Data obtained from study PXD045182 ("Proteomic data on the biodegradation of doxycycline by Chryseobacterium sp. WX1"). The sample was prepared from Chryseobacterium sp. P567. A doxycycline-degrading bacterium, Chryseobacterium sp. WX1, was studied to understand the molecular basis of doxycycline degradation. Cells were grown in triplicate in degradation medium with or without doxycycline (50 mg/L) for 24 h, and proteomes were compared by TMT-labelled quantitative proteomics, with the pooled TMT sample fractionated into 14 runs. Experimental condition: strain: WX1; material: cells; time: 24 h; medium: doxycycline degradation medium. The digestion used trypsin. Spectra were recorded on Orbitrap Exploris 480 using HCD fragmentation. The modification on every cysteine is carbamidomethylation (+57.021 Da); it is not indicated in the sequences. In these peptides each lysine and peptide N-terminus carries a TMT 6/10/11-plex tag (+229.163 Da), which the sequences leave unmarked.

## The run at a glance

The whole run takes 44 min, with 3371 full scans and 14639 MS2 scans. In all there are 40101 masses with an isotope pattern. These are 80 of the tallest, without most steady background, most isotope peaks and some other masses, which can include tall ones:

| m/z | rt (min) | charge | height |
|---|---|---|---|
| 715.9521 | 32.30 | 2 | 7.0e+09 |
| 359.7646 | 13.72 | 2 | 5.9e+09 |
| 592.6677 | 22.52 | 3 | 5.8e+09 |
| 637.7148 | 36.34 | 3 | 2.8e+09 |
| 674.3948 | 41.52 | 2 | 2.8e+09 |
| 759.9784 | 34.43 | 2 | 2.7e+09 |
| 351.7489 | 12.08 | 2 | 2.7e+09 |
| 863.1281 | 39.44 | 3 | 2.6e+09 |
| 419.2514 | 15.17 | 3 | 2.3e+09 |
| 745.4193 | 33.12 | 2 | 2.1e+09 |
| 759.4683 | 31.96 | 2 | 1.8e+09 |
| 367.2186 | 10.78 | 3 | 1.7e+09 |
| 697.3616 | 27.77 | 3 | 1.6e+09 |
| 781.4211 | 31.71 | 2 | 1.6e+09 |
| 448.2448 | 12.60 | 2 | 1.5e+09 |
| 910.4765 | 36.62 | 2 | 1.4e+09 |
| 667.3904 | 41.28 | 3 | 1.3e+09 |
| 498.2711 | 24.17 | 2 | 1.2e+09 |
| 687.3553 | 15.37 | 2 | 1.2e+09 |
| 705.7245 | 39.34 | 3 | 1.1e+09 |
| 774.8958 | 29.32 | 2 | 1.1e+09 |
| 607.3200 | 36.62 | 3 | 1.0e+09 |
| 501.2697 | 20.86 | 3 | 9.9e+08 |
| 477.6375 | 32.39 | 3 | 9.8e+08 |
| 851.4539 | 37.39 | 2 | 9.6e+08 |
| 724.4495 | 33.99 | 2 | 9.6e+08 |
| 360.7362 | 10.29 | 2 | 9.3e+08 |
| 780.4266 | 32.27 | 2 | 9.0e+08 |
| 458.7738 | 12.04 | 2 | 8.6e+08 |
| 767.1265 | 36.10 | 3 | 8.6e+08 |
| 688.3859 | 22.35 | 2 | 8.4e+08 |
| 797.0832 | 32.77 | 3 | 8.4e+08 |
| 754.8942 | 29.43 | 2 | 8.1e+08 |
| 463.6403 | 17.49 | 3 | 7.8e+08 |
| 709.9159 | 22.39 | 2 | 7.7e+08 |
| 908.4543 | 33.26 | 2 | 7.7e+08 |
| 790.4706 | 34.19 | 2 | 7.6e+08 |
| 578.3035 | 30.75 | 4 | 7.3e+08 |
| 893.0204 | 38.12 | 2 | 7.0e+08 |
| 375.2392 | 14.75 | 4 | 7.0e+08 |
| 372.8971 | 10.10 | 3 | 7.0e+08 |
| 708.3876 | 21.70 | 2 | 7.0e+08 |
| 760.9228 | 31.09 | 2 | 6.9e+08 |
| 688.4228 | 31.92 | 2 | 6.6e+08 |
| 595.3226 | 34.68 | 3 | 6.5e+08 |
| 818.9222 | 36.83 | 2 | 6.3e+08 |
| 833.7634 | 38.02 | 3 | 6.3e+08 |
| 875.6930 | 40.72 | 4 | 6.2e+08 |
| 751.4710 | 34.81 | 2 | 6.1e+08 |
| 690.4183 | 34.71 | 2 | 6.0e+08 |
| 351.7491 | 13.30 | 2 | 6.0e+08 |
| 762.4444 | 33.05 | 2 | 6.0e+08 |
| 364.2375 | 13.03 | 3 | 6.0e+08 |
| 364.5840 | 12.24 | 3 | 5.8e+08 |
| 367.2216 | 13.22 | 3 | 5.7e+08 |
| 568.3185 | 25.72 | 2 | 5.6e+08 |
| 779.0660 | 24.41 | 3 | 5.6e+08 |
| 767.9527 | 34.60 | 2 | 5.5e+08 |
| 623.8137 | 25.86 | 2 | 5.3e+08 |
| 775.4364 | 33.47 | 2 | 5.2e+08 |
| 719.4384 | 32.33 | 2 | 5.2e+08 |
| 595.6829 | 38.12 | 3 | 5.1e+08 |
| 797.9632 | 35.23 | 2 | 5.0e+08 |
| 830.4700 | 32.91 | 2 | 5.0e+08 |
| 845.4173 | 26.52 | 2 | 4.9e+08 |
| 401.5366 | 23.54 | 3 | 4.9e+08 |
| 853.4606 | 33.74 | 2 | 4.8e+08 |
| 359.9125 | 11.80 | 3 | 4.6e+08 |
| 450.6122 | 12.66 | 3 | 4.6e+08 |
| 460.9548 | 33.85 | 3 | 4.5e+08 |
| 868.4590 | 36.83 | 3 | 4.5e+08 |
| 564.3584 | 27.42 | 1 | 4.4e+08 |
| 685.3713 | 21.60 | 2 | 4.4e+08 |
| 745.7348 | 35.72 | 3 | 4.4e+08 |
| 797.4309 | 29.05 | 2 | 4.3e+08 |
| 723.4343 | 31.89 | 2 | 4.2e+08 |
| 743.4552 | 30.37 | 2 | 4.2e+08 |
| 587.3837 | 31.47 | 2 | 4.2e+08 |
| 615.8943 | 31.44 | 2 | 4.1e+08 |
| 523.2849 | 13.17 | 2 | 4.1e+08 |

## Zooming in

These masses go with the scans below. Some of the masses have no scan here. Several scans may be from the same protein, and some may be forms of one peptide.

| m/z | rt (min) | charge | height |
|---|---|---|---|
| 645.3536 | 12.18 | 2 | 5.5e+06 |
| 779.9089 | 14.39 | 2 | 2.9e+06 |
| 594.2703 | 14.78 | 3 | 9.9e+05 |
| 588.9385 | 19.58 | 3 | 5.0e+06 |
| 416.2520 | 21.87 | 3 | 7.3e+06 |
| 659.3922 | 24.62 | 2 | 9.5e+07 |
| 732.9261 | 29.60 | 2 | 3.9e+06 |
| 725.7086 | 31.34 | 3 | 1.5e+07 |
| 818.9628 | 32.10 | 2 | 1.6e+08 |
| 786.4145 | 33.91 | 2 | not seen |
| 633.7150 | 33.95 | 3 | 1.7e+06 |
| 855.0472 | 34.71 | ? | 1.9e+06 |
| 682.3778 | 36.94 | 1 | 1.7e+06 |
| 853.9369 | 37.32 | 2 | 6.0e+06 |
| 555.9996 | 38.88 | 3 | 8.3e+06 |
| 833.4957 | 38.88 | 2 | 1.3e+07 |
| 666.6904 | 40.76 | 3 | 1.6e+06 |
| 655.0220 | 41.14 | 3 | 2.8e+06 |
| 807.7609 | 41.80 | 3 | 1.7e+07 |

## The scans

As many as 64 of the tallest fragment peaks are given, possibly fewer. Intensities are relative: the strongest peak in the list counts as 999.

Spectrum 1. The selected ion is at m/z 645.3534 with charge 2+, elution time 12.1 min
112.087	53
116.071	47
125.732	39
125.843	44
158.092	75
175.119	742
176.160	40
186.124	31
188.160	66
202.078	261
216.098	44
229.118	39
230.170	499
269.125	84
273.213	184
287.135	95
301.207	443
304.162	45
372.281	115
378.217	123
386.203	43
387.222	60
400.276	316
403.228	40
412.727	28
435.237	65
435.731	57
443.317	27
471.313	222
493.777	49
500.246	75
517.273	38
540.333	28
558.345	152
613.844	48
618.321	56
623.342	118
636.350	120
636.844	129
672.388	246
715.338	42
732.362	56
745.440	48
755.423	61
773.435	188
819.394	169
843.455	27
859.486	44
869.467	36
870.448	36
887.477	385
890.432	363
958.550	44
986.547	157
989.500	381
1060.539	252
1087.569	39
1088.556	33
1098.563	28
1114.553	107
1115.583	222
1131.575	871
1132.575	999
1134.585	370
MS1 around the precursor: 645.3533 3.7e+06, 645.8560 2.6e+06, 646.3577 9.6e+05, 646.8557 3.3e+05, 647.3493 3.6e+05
Assigned peaks: y1 at 175.119; y2 at 304.162; y3 at 403.228; y4 at 517.273; y5 at 618.321; y6 at 732.362; y7 at 819.394; y8 at 890.432; y9 at 989.500; b1 at 301.207; b2 at 400.276; b3 at 471.313; b4 at 558.345; b5 at 672.388; b6 at 773.435; b7 at 887.477; b8 at 986.547; b9 at 1115.583; y1-NH3 at 158.092; y2-NH3 at 287.135; y3-NH3 at 386.203; y4-NH3 at 500.246; y6-NH3 at 715.338; b4-H2O at 540.333; b6-H2O at 755.423; b7-H2O at 869.467; b7-NH3 at 870.448; b9-NH3 at 1098.563; a1 at 273.213; a2 at 372.281; a3 at 443.317; a6 at 745.440; a7 at 859.486; a8 at 958.550; parent-H2O++ at 636.350; parent-NH3++ at 636.844; internal-NT at 216.098; internal-VE at 229.118; Imm-R-NH3 at 112.087; intact tag at 230.170
ID: AVASNTNVER
Estimated probability: 0.99
Other possibilities: none close
From: Outer membrane protein beta-barrel domain-containing protein (EU348_16210, A0A411DQN4, Chryseobacterium indologenes)

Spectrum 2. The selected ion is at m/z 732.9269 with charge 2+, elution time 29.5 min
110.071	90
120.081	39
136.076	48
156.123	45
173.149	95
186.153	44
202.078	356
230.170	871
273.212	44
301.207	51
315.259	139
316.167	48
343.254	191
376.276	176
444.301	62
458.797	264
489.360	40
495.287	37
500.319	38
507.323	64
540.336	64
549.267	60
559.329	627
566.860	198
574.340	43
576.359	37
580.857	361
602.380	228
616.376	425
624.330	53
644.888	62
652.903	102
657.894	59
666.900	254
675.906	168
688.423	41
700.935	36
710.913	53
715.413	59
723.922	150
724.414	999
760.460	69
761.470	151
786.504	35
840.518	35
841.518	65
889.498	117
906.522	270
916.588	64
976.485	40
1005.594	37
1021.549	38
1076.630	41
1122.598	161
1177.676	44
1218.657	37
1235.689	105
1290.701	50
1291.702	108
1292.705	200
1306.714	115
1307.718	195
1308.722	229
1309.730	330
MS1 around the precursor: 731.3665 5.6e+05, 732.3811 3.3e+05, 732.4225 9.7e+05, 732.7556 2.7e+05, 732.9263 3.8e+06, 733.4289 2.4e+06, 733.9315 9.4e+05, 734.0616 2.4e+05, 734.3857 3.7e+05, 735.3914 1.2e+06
Assigned peaks: y1 at 376.276; y2 at 489.360; y5 at 840.518; b1 at 301.207; b3 at 495.287; b4 at 624.330; a1 at 273.212; Imm-H at 110.071; Imm-F at 120.081; intact tag at 230.170; y5 isotope at 841.518
ID: AGHEFGFIK at M+1
Estimated probability: 0.65
Other possibilities: none close
From: Phosphatidylserine decarboxylase proenzyme (psd, A0A411DRF1, Chryseobacterium indologenes), if the peptide is right

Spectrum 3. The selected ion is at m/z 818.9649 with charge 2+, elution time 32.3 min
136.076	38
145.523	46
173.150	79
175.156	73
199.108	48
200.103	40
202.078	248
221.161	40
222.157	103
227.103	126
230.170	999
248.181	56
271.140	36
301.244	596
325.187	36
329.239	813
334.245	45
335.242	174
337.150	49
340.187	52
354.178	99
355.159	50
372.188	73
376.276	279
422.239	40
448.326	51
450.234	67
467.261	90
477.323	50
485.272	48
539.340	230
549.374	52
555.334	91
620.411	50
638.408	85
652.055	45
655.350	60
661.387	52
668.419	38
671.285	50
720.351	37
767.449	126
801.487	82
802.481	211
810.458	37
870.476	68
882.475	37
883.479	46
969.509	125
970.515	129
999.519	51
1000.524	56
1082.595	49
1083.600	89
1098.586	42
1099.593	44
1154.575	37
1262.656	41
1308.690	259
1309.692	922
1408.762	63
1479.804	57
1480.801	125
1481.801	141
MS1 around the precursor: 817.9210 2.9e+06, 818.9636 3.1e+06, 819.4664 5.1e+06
Assigned peaks: y1 at 376.276; y2 at 539.340; y3 at 638.408; y4 at 767.449; y5 at 882.475; y6 at 969.509; y7 at 1082.595; y9 at 1308.690; b1 at 329.239; b3 at 555.334; b4 at 668.419; b6 at 870.476; b7 at 999.519; b8 at 1098.586; a1 at 301.244; parent-NH3++ at 810.458; internal-PEI at 340.187; internal-PEISDE at 671.285; Imm-Y at 136.076; intact tag at 230.170; y6 isotope at 970.515; b7 isotope at 1000.524; b8 isotope at 1099.593
ID: VPEISDEVYK
Estimated probability: 0.99
Other possibilities: none close
From: 3-hydroxyacyl-CoA dehydrogenase/enoyl-CoA hydratase family protein (EU348_21955, A0A411DTQ5, Chryseobacterium indologenes)

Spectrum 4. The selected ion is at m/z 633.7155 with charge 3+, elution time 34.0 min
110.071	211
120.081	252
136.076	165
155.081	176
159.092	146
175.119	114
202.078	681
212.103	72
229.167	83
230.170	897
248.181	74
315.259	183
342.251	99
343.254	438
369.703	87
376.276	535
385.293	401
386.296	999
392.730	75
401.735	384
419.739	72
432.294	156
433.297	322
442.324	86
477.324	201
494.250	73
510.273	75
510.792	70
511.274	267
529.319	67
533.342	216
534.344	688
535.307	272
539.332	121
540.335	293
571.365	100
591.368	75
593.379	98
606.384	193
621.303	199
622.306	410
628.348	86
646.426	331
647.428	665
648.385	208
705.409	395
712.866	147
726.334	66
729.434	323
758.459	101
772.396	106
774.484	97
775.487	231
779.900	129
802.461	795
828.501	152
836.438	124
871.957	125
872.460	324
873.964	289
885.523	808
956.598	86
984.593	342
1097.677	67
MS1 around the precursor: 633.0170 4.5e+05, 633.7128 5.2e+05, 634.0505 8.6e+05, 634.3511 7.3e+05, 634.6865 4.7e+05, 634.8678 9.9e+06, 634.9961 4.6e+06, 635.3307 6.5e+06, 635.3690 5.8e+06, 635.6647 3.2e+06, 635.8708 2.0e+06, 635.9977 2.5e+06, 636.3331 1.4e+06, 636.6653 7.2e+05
Assigned peaks: y1 at 376.276; y2 at 477.324; y3 at 534.344; y4 at 591.368; y5 at 648.385; y6 at 705.409; y7 at 802.461; y7++ at 401.735; b1 at 343.254; b2 at 442.324; b3 at 571.365; b5 at 729.434; b6 at 828.501; b7 at 885.523; b8 at 984.593; b9 at 1097.677; y7-H2O++ at 392.730; a1 at 315.259; a8 at 956.598; internal-PGG at 212.103; intact tag at 230.170
ID: LVETGVGVIPGGGGTK
Estimated probability: 0.99
Other possibilities: none close
From: 3-hydroxyacyl-CoA dehydrogenase/enoyl-CoA hydratase family protein (EU348_21955, A0A411DTQ5, Chryseobacterium indologenes)

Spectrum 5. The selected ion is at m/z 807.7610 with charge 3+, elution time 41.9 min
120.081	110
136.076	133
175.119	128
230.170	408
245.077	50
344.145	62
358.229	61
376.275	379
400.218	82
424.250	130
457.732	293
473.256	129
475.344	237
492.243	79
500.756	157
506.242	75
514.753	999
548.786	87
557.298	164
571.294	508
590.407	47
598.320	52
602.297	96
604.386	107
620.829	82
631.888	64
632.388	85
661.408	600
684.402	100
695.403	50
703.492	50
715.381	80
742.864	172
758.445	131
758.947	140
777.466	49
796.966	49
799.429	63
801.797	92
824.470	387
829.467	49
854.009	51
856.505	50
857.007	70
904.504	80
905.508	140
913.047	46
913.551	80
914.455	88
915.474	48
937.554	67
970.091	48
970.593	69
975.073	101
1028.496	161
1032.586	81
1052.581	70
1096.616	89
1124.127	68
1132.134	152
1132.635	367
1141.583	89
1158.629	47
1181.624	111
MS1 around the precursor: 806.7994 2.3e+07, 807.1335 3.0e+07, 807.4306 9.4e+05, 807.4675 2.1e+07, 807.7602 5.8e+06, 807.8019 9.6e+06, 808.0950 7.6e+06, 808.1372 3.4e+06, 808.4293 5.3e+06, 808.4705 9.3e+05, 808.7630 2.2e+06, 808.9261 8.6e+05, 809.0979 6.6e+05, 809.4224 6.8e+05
Assigned peaks: none made
ID: none found

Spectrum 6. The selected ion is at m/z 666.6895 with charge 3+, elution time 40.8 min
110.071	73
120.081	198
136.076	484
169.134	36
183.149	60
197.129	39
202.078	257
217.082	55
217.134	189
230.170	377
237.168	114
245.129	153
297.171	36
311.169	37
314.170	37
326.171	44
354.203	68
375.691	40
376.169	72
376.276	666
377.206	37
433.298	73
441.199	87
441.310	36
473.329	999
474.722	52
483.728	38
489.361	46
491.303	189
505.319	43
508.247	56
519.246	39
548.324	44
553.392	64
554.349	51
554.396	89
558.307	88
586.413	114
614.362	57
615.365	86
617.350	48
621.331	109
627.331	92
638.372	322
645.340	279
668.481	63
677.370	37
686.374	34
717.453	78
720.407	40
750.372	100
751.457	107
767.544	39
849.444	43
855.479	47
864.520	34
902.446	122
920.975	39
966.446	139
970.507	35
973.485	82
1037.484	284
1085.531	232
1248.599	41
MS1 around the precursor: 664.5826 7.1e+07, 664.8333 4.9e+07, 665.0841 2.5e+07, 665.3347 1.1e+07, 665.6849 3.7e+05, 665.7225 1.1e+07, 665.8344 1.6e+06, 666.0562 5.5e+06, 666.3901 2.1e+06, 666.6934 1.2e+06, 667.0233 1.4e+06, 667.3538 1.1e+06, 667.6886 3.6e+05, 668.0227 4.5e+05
Assigned peaks: y1 at 376.276; y2 at 473.329; y2++ at 237.168; y3 at 586.413; y4 at 717.453; y5 at 864.520; b1 at 377.206; b2 at 508.247; b3 at 621.331; b4 at 750.372; b6 at 966.446; b7 at 1037.484; b4-CH4SO at 686.374; b6-CH4SO at 902.446; b7-CH4SO at 973.485; internal-PFM at 376.169; Imm-F at 120.081; intact tag at 230.170
ID: M[+15.9949]MIETDAPFMLPK
Estimated probability: 0.95
Other possibilities: none close
From: YchF/TatD family DNA exonuclease (EU348_14450, A0A411DPN8, Chryseobacterium indologenes)
Probable second peptide in the scan: DVNSPIDDYLFDK/3 at m/z 667.02, with y2 at 491.303; b3 at 558.307; y3 at 638.372; b4 at 645.340; y4 at 751.457; b6 at 855.479; b7 at 970.507; b8 at 1085.531; b9 at 1248.599

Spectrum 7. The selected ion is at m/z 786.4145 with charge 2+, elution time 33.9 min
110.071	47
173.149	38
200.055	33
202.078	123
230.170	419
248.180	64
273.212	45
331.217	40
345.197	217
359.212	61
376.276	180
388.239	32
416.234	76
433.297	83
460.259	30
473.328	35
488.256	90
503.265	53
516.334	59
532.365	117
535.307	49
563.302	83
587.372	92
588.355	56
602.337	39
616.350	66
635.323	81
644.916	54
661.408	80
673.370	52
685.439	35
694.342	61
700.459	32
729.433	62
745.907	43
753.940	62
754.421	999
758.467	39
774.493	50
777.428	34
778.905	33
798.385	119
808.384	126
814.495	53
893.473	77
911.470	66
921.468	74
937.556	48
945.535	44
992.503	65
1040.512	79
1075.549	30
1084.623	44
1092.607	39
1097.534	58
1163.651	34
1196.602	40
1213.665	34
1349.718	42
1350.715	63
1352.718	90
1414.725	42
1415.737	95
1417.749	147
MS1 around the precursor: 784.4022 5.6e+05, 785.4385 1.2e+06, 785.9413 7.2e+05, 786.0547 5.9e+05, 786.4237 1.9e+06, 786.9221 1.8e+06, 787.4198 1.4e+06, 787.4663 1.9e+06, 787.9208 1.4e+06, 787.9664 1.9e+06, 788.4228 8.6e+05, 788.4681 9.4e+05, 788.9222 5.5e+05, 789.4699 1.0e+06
Assigned peaks: y1 at 376.276; y2 at 433.297; b1 at 345.197; b2 at 416.234; b3 at 563.302; b4 at 694.342; b5 at 808.384; b6 at 921.468; b7 at 992.503; y3-CH4SO at 516.334; y4-CH4SO at 587.372; y5-CH4SO at 700.459; y6-CH4SO at 814.495; y7-CH4SO at 945.535; y8-CH4SO at 1092.607; y9-CH4SO at 1163.651; b8-CH4SO at 1075.549; a2 at 388.239; a3 at 535.307; a6 at 893.473; parent-CH4SO++ at 754.421; intact tag at 230.170
ID: DAFMNIAM[+15.9949]GK
Estimated probability: 0.90
Other possibilities: none close
From: 3-hydroxyacyl-CoA dehydrogenase/enoyl-CoA hydratase family protein (EU348_21955, A0A411DTQ5, Chryseobacterium indologenes)

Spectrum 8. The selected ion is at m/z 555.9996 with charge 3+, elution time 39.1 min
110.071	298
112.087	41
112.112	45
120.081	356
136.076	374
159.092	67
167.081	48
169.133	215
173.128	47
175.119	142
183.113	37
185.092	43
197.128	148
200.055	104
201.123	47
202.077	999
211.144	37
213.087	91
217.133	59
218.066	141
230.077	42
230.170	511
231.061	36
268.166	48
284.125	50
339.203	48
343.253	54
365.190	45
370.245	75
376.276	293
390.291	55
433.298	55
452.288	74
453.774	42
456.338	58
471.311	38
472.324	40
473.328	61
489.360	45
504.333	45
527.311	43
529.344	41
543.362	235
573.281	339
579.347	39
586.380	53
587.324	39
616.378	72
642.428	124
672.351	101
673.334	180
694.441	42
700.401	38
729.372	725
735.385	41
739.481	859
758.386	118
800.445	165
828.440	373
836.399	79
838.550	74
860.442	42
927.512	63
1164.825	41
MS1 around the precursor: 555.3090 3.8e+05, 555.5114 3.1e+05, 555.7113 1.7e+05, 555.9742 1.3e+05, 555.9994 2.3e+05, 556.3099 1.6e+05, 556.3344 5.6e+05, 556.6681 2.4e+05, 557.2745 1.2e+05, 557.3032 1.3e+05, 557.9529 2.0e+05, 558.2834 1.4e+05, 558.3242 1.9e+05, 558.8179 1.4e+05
Assigned peaks: y1 at 175.119; y4 at 472.324; y5 at 543.362; y6 at 642.428; y7 at 739.481; y7++ at 370.245; y8 at 838.550; b3 at 573.281; b4 at 672.351; b5 at 729.372; b6 at 828.440; b7 at 927.512; a6 at 800.445; internal-PVA at 268.166; internal-PVAA at 339.203; internal-PVAAL at 452.288; Imm-R-NH3 at 112.087; intact tag at 230.170
ID: NNDVGVVPVAALIR
Estimated probability: 0.90
Other possibilities: NNDVGVVPVAALLR (0.10)
I/L variants: identical fragment masses.
From: Outer membrane protein beta-barrel domain-containing protein (EU348_16210, A0A411DQN4, Chryseobacterium indologenes)

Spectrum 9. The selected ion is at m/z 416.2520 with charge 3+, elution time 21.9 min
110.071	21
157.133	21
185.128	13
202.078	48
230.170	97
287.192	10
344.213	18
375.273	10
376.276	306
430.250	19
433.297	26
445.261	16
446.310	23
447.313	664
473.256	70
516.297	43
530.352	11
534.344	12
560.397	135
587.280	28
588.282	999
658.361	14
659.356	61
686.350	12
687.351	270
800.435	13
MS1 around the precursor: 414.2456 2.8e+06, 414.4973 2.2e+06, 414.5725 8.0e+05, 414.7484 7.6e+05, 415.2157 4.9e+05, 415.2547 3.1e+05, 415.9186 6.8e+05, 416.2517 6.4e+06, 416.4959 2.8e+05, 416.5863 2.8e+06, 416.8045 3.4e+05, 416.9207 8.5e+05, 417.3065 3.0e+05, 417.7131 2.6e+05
Assigned peaks: y1 at 376.276; y2 at 447.313; y3 at 560.397; b1 at 287.192; b2 at 344.213; b3 at 473.256; b4 at 588.282; b5 at 687.351; b6 at 800.435; a3 at 445.261; a5 at 659.356; internal-IA-CO at 157.133; internal-IA at 185.128; intact tag at 230.170
ID: GGEDVIAK
Estimated probability: 0.98
Other possibilities: none close
From: Phosphatidylserine decarboxylase proenzyme (psd, A0A411DRF1, Chryseobacterium indologenes)

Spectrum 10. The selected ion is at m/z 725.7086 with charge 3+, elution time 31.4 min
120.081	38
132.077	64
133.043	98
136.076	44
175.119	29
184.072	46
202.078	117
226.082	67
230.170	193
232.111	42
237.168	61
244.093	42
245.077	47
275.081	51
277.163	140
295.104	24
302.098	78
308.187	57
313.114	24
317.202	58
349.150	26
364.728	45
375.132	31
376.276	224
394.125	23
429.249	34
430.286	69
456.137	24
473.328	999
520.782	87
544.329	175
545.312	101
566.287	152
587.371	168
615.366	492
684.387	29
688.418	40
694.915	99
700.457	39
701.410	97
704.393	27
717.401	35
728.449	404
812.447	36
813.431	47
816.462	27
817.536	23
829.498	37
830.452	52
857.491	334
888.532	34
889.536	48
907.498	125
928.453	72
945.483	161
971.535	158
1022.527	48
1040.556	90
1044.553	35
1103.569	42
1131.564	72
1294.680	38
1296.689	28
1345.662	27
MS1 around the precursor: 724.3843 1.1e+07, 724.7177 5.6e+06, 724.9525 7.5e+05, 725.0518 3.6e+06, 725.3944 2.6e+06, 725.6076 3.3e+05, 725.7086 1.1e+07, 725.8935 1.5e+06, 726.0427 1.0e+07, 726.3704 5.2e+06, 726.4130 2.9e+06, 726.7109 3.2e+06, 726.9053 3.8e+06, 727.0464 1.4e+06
Assigned peaks: y1 at 376.276; y2 at 473.328; y2++ at 237.168; y3 at 587.371; y4 at 701.410; y5 at 830.452; y6 at 945.483; y7 at 1044.553; b1 at 317.202; b2 at 430.286; b3 at 544.329; b4 at 615.366; b5 at 728.449; b6 at 857.491; b7 at 971.535; b8 at 1131.564; b10 at 1345.662; y4-NH3 at 684.387; y5-H2O at 812.447; y5-NH3 at 813.431; y6-NH3 at 928.453; a5 at 700.457; a6 at 829.498; a8 at 1103.569; internal-EN-H2O at 226.082; internal-EN at 244.093; internal-DE at 245.077; internal-NC at 275.081; internal-CVD at 375.132; Imm-C(cam) at 133.043; intact tag at 230.170
ID: SLNALENCVDENNPK
Estimated probability: 0.99
Other possibilities: none close
From: Isopenicillin N synthase family oxygenase (EU348_13825, A0A411DPB5, Chryseobacterium indologenes)

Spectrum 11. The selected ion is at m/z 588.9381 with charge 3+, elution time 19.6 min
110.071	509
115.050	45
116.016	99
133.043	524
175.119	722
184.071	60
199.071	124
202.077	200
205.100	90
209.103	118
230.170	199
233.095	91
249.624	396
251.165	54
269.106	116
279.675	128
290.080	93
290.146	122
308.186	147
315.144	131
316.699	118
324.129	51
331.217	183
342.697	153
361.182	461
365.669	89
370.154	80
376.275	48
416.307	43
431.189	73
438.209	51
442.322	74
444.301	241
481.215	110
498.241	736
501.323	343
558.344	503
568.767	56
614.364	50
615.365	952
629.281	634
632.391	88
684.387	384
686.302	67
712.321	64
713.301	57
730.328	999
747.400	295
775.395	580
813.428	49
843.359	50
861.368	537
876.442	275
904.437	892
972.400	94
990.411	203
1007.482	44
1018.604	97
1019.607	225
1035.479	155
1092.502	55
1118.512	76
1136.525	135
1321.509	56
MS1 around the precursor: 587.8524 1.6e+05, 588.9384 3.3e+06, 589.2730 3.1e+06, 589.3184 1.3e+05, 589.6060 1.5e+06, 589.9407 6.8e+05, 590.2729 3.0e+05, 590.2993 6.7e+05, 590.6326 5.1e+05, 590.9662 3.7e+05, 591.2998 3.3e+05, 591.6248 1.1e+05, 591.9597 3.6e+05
Assigned peaks: y1 at 175.119; y2 at 290.146; y3 at 361.182; y4 at 498.241; y4++ at 249.624; y5 at 629.281; y5++ at 315.144; y6 at 730.328; y6++ at 365.669; y7 at 861.368; y7++ at 431.189; y8 at 990.411; y12 at 1321.509; b1 at 331.217; b2 at 444.301; b3 at 501.323; b4 at 558.344; b5 at 615.365; b6 at 775.395; b7 at 904.437; b8 at 1035.479; b9 at 1136.525; y4-NH3 at 481.215; y6-H2O at 712.321; y6-NH3 at 713.301; y7-H2O at 843.359; y8-H2O at 972.400; b9-H2O at 1118.512; a2 at 416.307; a6 at 747.400; a7 at 876.442; a8 at 1007.482; internal-GG at 115.050; internal-MT-CO at 205.100; internal-HA at 209.103; internal-MT at 233.095; internal-MH at 269.106; internal-CE at 290.080; internal-HAD at 324.129; internal-TMH at 370.154; Imm-H at 110.071; Imm-C(cam) at 133.043; intact tag at 230.170
ID: TLGGGCEMTMHADR
Estimated probability: 0.99
Other possibilities: none close
From: 3-hydroxyacyl-CoA dehydrogenase/enoyl-CoA hydratase family protein (EU348_21955, A0A411DTQ5, Chryseobacterium indologenes)

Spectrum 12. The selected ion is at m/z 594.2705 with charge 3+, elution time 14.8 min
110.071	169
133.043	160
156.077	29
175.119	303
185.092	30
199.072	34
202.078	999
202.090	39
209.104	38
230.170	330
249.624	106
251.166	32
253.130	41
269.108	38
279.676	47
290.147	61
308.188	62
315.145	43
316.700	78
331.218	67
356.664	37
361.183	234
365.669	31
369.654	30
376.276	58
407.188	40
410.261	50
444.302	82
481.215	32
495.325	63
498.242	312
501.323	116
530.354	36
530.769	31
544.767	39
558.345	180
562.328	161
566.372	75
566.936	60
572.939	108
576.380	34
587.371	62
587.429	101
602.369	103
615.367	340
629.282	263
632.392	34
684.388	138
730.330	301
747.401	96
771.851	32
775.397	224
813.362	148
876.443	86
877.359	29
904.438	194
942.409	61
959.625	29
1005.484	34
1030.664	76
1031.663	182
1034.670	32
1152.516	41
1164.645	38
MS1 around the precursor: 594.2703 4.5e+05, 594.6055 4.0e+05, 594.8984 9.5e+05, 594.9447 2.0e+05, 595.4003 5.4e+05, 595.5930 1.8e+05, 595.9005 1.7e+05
Against scan 11, the neutral mass is about 16.00 Da heavier. Recurring here: scan 11's y2, y3, y4, y4++, y5, y5++, y6 and y6++. Shifted by that mass: scan 11's b9 to 1152.516, y7 to 877.359.
Assigned peaks: y1 at 175.119; y2 at 290.147; y3 at 361.183; y4 at 498.242; y4++ at 249.624; y5 at 629.282; y5++ at 315.145; y6 at 730.330; y6++ at 365.669; y7 at 877.359; b1 at 331.218; b2 at 444.302; b3 at 501.323; b4 at 558.345; b5 at 615.367; b6 at 775.397; b7 at 904.438; b9 at 1152.516; y4-NH3 at 481.215; y6-H2O++ at 356.664; y7-CH4SO at 813.362; y8-CH4SO at 942.409; a4 at 530.354; a5 at 587.371; a6 at 747.401; a7 at 876.443; parent-CH4SO+++ at 572.939; internal-HA at 209.104; internal-MH at 269.108; Imm-H at 110.071; Imm-C(cam) at 133.043; intact tag at 230.170
ID: TLGGGCEM[+15.9949]TMHADR
Estimated probability: 0.99
Other possibilities: none close
From: 3-hydroxyacyl-CoA dehydrogenase/enoyl-CoA hydratase family protein (EU348_21955, A0A411DTQ5, Chryseobacterium indologenes)

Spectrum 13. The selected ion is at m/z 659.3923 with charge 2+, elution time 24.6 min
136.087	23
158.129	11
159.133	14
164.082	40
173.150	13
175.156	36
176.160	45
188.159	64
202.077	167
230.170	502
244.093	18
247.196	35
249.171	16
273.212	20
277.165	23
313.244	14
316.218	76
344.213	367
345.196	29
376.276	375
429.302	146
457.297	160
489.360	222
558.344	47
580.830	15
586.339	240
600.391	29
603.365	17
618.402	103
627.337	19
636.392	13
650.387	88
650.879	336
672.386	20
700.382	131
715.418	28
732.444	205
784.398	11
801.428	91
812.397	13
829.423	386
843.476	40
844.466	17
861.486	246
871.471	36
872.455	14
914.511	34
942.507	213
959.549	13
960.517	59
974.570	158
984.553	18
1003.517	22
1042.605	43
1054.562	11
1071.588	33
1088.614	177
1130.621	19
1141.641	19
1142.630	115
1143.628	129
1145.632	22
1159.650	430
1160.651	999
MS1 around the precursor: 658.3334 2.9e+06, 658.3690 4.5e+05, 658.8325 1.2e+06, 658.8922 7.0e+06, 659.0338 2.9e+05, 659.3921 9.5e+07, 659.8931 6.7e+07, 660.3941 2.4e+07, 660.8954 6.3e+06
Assigned peaks: y1 at 376.276; y2 at 489.360; y3 at 618.402; y4 at 732.444; y5 at 861.486; y6 at 974.570; b1 at 344.213; b2 at 457.297; b3 at 586.339; b4 at 700.382; b5 at 829.423; b6 at 942.507; y3-H2O at 600.391; y4-NH3 at 715.418; y5-H2O at 843.476; y5-NH3 at 844.466; b5-NH3 at 812.397; a1 at 316.218; a2 at 429.302; a3 at 558.344; a4 at 672.386; a5 at 801.428; a6 at 914.511; parent-H2O++ at 650.387; parent-NH3++ at 650.879; internal-EN at 244.093; intact tag at 230.170
ID: NIENEIK
Estimated probability: 0.95
Other possibilities: none close
From: Phenylacetate-coenzyme A ligase (EG352_17940, A0AAD0YYN2, Chryseobacterium indologenes)

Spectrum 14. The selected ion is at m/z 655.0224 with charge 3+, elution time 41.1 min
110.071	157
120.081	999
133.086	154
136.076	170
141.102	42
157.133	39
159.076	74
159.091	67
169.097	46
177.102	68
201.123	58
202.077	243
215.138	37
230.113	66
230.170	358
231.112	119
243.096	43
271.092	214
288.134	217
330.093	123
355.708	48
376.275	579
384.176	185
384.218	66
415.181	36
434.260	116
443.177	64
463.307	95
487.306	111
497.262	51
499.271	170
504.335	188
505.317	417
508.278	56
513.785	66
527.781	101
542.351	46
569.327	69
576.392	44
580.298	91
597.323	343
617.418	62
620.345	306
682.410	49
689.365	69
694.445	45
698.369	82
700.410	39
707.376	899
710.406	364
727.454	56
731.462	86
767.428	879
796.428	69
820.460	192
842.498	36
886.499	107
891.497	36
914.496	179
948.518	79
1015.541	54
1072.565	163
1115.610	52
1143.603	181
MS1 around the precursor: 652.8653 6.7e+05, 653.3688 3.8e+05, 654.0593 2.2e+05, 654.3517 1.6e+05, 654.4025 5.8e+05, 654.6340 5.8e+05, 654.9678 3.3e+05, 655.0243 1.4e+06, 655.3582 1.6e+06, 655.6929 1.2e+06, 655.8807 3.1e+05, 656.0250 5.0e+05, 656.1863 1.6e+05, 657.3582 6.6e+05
Assigned peaks: y1 at 376.275; y2 at 505.317; y3 at 620.345; y4 at 707.376; y5 at 820.460; y6 at 891.497; y7 at 948.518; b2 at 434.260; b3 at 597.323; b4 at 710.406; b5 at 767.428; b6 at 914.496; b7 at 1015.541; b8 at 1072.565; b9 at 1143.603; y2-H2O at 487.306; y4-H2O at 689.365; a3 at 569.327; a4 at 682.410; a6 at 886.499; a9 at 1115.610; internal-TG at 159.076; internal-IS at 201.123; internal-TGA at 230.113; Imm-F at 120.081; Imm-Y at 136.076; intact tag at 230.170
ID: GFYLGFTGAISDEK
Estimated probability: 0.99
Other possibilities: none close
From: a variant or close relative of YchF/TatD family DNA exonuclease (EU348_14450, A0A411DPN8, Chryseobacterium indologenes)

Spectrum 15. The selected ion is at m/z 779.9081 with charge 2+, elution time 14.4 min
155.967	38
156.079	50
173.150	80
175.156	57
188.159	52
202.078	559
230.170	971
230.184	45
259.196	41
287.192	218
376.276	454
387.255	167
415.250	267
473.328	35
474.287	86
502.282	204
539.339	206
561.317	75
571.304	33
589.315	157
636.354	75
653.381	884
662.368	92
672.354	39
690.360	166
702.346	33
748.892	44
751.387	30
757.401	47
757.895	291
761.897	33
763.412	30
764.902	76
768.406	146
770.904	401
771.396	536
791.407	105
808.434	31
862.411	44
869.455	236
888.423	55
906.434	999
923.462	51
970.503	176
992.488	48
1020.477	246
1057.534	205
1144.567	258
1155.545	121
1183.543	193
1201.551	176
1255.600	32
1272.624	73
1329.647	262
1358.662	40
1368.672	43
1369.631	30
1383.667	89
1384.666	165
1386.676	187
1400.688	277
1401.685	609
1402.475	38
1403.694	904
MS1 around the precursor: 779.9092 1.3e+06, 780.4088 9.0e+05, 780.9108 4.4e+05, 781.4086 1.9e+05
Assigned peaks: y1 at 376.276; y2 at 539.339; y3 at 653.381; y4 at 768.406; y5 at 869.455; y6 at 970.503; y7 at 1057.534; y8 at 1144.567; y9 at 1272.624; b1 at 287.192; b2 at 415.250; b3 at 502.282; b4 at 589.315; b5 at 690.360; b6 at 791.407; b7 at 906.434; b8 at 1020.477; b9 at 1183.543; y3-NH3 at 636.354; y4-NH3 at 751.387; y9-NH3 at 1255.600; b4-H2O at 571.304; b5-H2O at 672.354; b7-H2O at 888.423; a1 at 259.196; a2 at 387.255; a3 at 474.287; a4 at 561.317; a5 at 662.368; a6 at 763.412; a8 at 992.488; a9 at 1155.545; parent-H2O++ at 770.904; parent-NH3++ at 771.396; intact tag at 230.170
ID: GQSSTTDNYK
Estimated probability: 0.99
Other possibilities: none close
From: Opacity protein (AOB46_12215, A0A0N0IVZ2, Chryseobacterium indologenes)

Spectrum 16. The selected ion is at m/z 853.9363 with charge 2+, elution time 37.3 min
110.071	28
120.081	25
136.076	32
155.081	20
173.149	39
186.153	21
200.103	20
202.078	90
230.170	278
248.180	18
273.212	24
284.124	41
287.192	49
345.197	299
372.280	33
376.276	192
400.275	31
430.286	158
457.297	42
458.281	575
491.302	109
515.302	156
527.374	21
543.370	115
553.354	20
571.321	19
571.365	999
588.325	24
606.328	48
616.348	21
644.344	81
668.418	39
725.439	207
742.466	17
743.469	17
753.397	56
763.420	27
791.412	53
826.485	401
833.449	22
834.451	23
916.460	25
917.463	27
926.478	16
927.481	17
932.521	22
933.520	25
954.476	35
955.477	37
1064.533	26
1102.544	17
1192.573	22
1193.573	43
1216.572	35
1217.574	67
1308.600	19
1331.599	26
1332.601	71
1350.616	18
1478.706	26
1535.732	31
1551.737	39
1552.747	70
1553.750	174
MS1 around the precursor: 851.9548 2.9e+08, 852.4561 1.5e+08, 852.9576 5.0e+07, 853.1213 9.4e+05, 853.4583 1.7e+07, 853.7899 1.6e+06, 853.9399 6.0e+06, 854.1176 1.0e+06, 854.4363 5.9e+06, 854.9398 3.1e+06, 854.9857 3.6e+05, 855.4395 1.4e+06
Assigned peaks: y1 at 376.276; y2 at 491.302; y3 at 606.328; y4 at 753.397; y5 at 916.460; y7 at 1192.573; b1 at 287.192; b2 at 400.275; b3 at 515.302; b4 at 644.344; b5 at 791.412; b6 at 954.476; b8 at 1216.572; b9 at 1331.599; a2 at 372.280; a4 at 616.348; a5 at 763.420; a6 at 926.478; Imm-F at 120.081; Imm-Y at 136.076; intact tag at 230.170; y5 isotope at 917.463; a6 isotope at 927.481; b6 isotope at 955.477
ID: GLDEFYFDDK
Estimated probability: 0.99
Other possibilities: none close
From: Isopenicillin N synthase family oxygenase (EU348_13825, A0A411DPB5, Chryseobacterium indologenes)

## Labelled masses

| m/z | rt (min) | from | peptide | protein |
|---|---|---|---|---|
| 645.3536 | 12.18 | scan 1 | AVASNTNVER | Outer membrane protein beta-barrel domain-containing protein (A0A411DQN4) |
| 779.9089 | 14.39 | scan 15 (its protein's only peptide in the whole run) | GQSSTTDNYK | Opacity protein (A0A0N0IVZ2) (rests on one peptide) |
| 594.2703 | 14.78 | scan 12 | TLGGGCEM[+15.9949]TMHADR | 3-hydroxyacyl-CoA dehydrogenase/enoyl-CoA hydratase family protein (A0A411DTQ5) |
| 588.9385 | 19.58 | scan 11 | TLGGGCEMTMHADR | 3-hydroxyacyl-CoA dehydrogenase/enoyl-CoA hydratase family protein (A0A411DTQ5) |
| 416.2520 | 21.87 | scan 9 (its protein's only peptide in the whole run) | GGEDVIAK | psd (rests on one peptide) |
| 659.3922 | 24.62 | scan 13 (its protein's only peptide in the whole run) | NIENEIK | Phenylacetate-coenzyme A ligase (A0AAD0YYN2) (rests on one peptide) |
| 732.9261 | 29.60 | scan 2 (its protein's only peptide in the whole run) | AGHEFGFIK at M+1 (uncertain) | psd, if the peptide is right (rests on one peptide) |
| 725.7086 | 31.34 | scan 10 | SLNALENCVDENNPK | Isopenicillin N synthase family oxygenase (A0A411DPB5) |
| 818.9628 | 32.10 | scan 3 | VPEISDEVYK | 3-hydroxyacyl-CoA dehydrogenase/enoyl-CoA hydratase family protein (A0A411DTQ5) |
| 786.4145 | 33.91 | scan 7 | DAFMNIAM[+15.9949]GK | 3-hydroxyacyl-CoA dehydrogenase/enoyl-CoA hydratase family protein (A0A411DTQ5) |
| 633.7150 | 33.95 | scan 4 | LVETGVGVIPGGGGTK | 3-hydroxyacyl-CoA dehydrogenase/enoyl-CoA hydratase family protein (A0A411DTQ5) |
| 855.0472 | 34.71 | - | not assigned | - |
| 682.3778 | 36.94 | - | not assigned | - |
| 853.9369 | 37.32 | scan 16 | GLDEFYFDDK | Isopenicillin N synthase family oxygenase (A0A411DPB5) |
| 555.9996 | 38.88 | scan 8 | NNDVGVVPVAALIR | Outer membrane protein beta-barrel domain-containing protein (A0A411DQN4) |
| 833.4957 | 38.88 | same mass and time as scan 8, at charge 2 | NNDVGVVPVAALIR | Outer membrane protein beta-barrel domain-containing protein (A0A411DQN4) |
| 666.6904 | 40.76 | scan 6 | M[+15.9949]MIETDAPFMLPK | YchF/TatD family DNA exonuclease (A0A411DPN8) |
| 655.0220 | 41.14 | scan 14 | GFYLGFTGAISDEK | a variant or close relative of YchF/TatD family DNA exonuclease (A0A411DPN8) |
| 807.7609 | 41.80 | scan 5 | not assigned | - |

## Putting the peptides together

- Scans 1 and 8: 2 peptides of Outer membrane protein beta-barrel domain-containing protein (EU348_16210, A0A411DQN4, Chryseobacterium indologenes). These scans cover residues 84-97 and 121-130 of its 187 residues.
- Scans 3, 4, 7, 11 and 12: 4 peptides of 3-hydroxyacyl-CoA dehydrogenase/enoyl-CoA hydratase family protein (EU348_21955, A0A411DTQ5, Chryseobacterium indologenes). These scans cover residues 382-391, 587-600, 611-626 and 648-657 of its 797 residues.
- Scans 6 and 14: 2 peptides of YchF/TatD family DNA exonuclease (EU348_14450, A0A411DPN8, Chryseobacterium indologenes) or of its close relatives.
- Scans 10 and 16: 2 peptides of Isopenicillin N synthase family oxygenase (EU348_13825, A0A411DPB5, Chryseobacterium indologenes). These scans cover residues 156-165 and 279-293 of its 316 residues.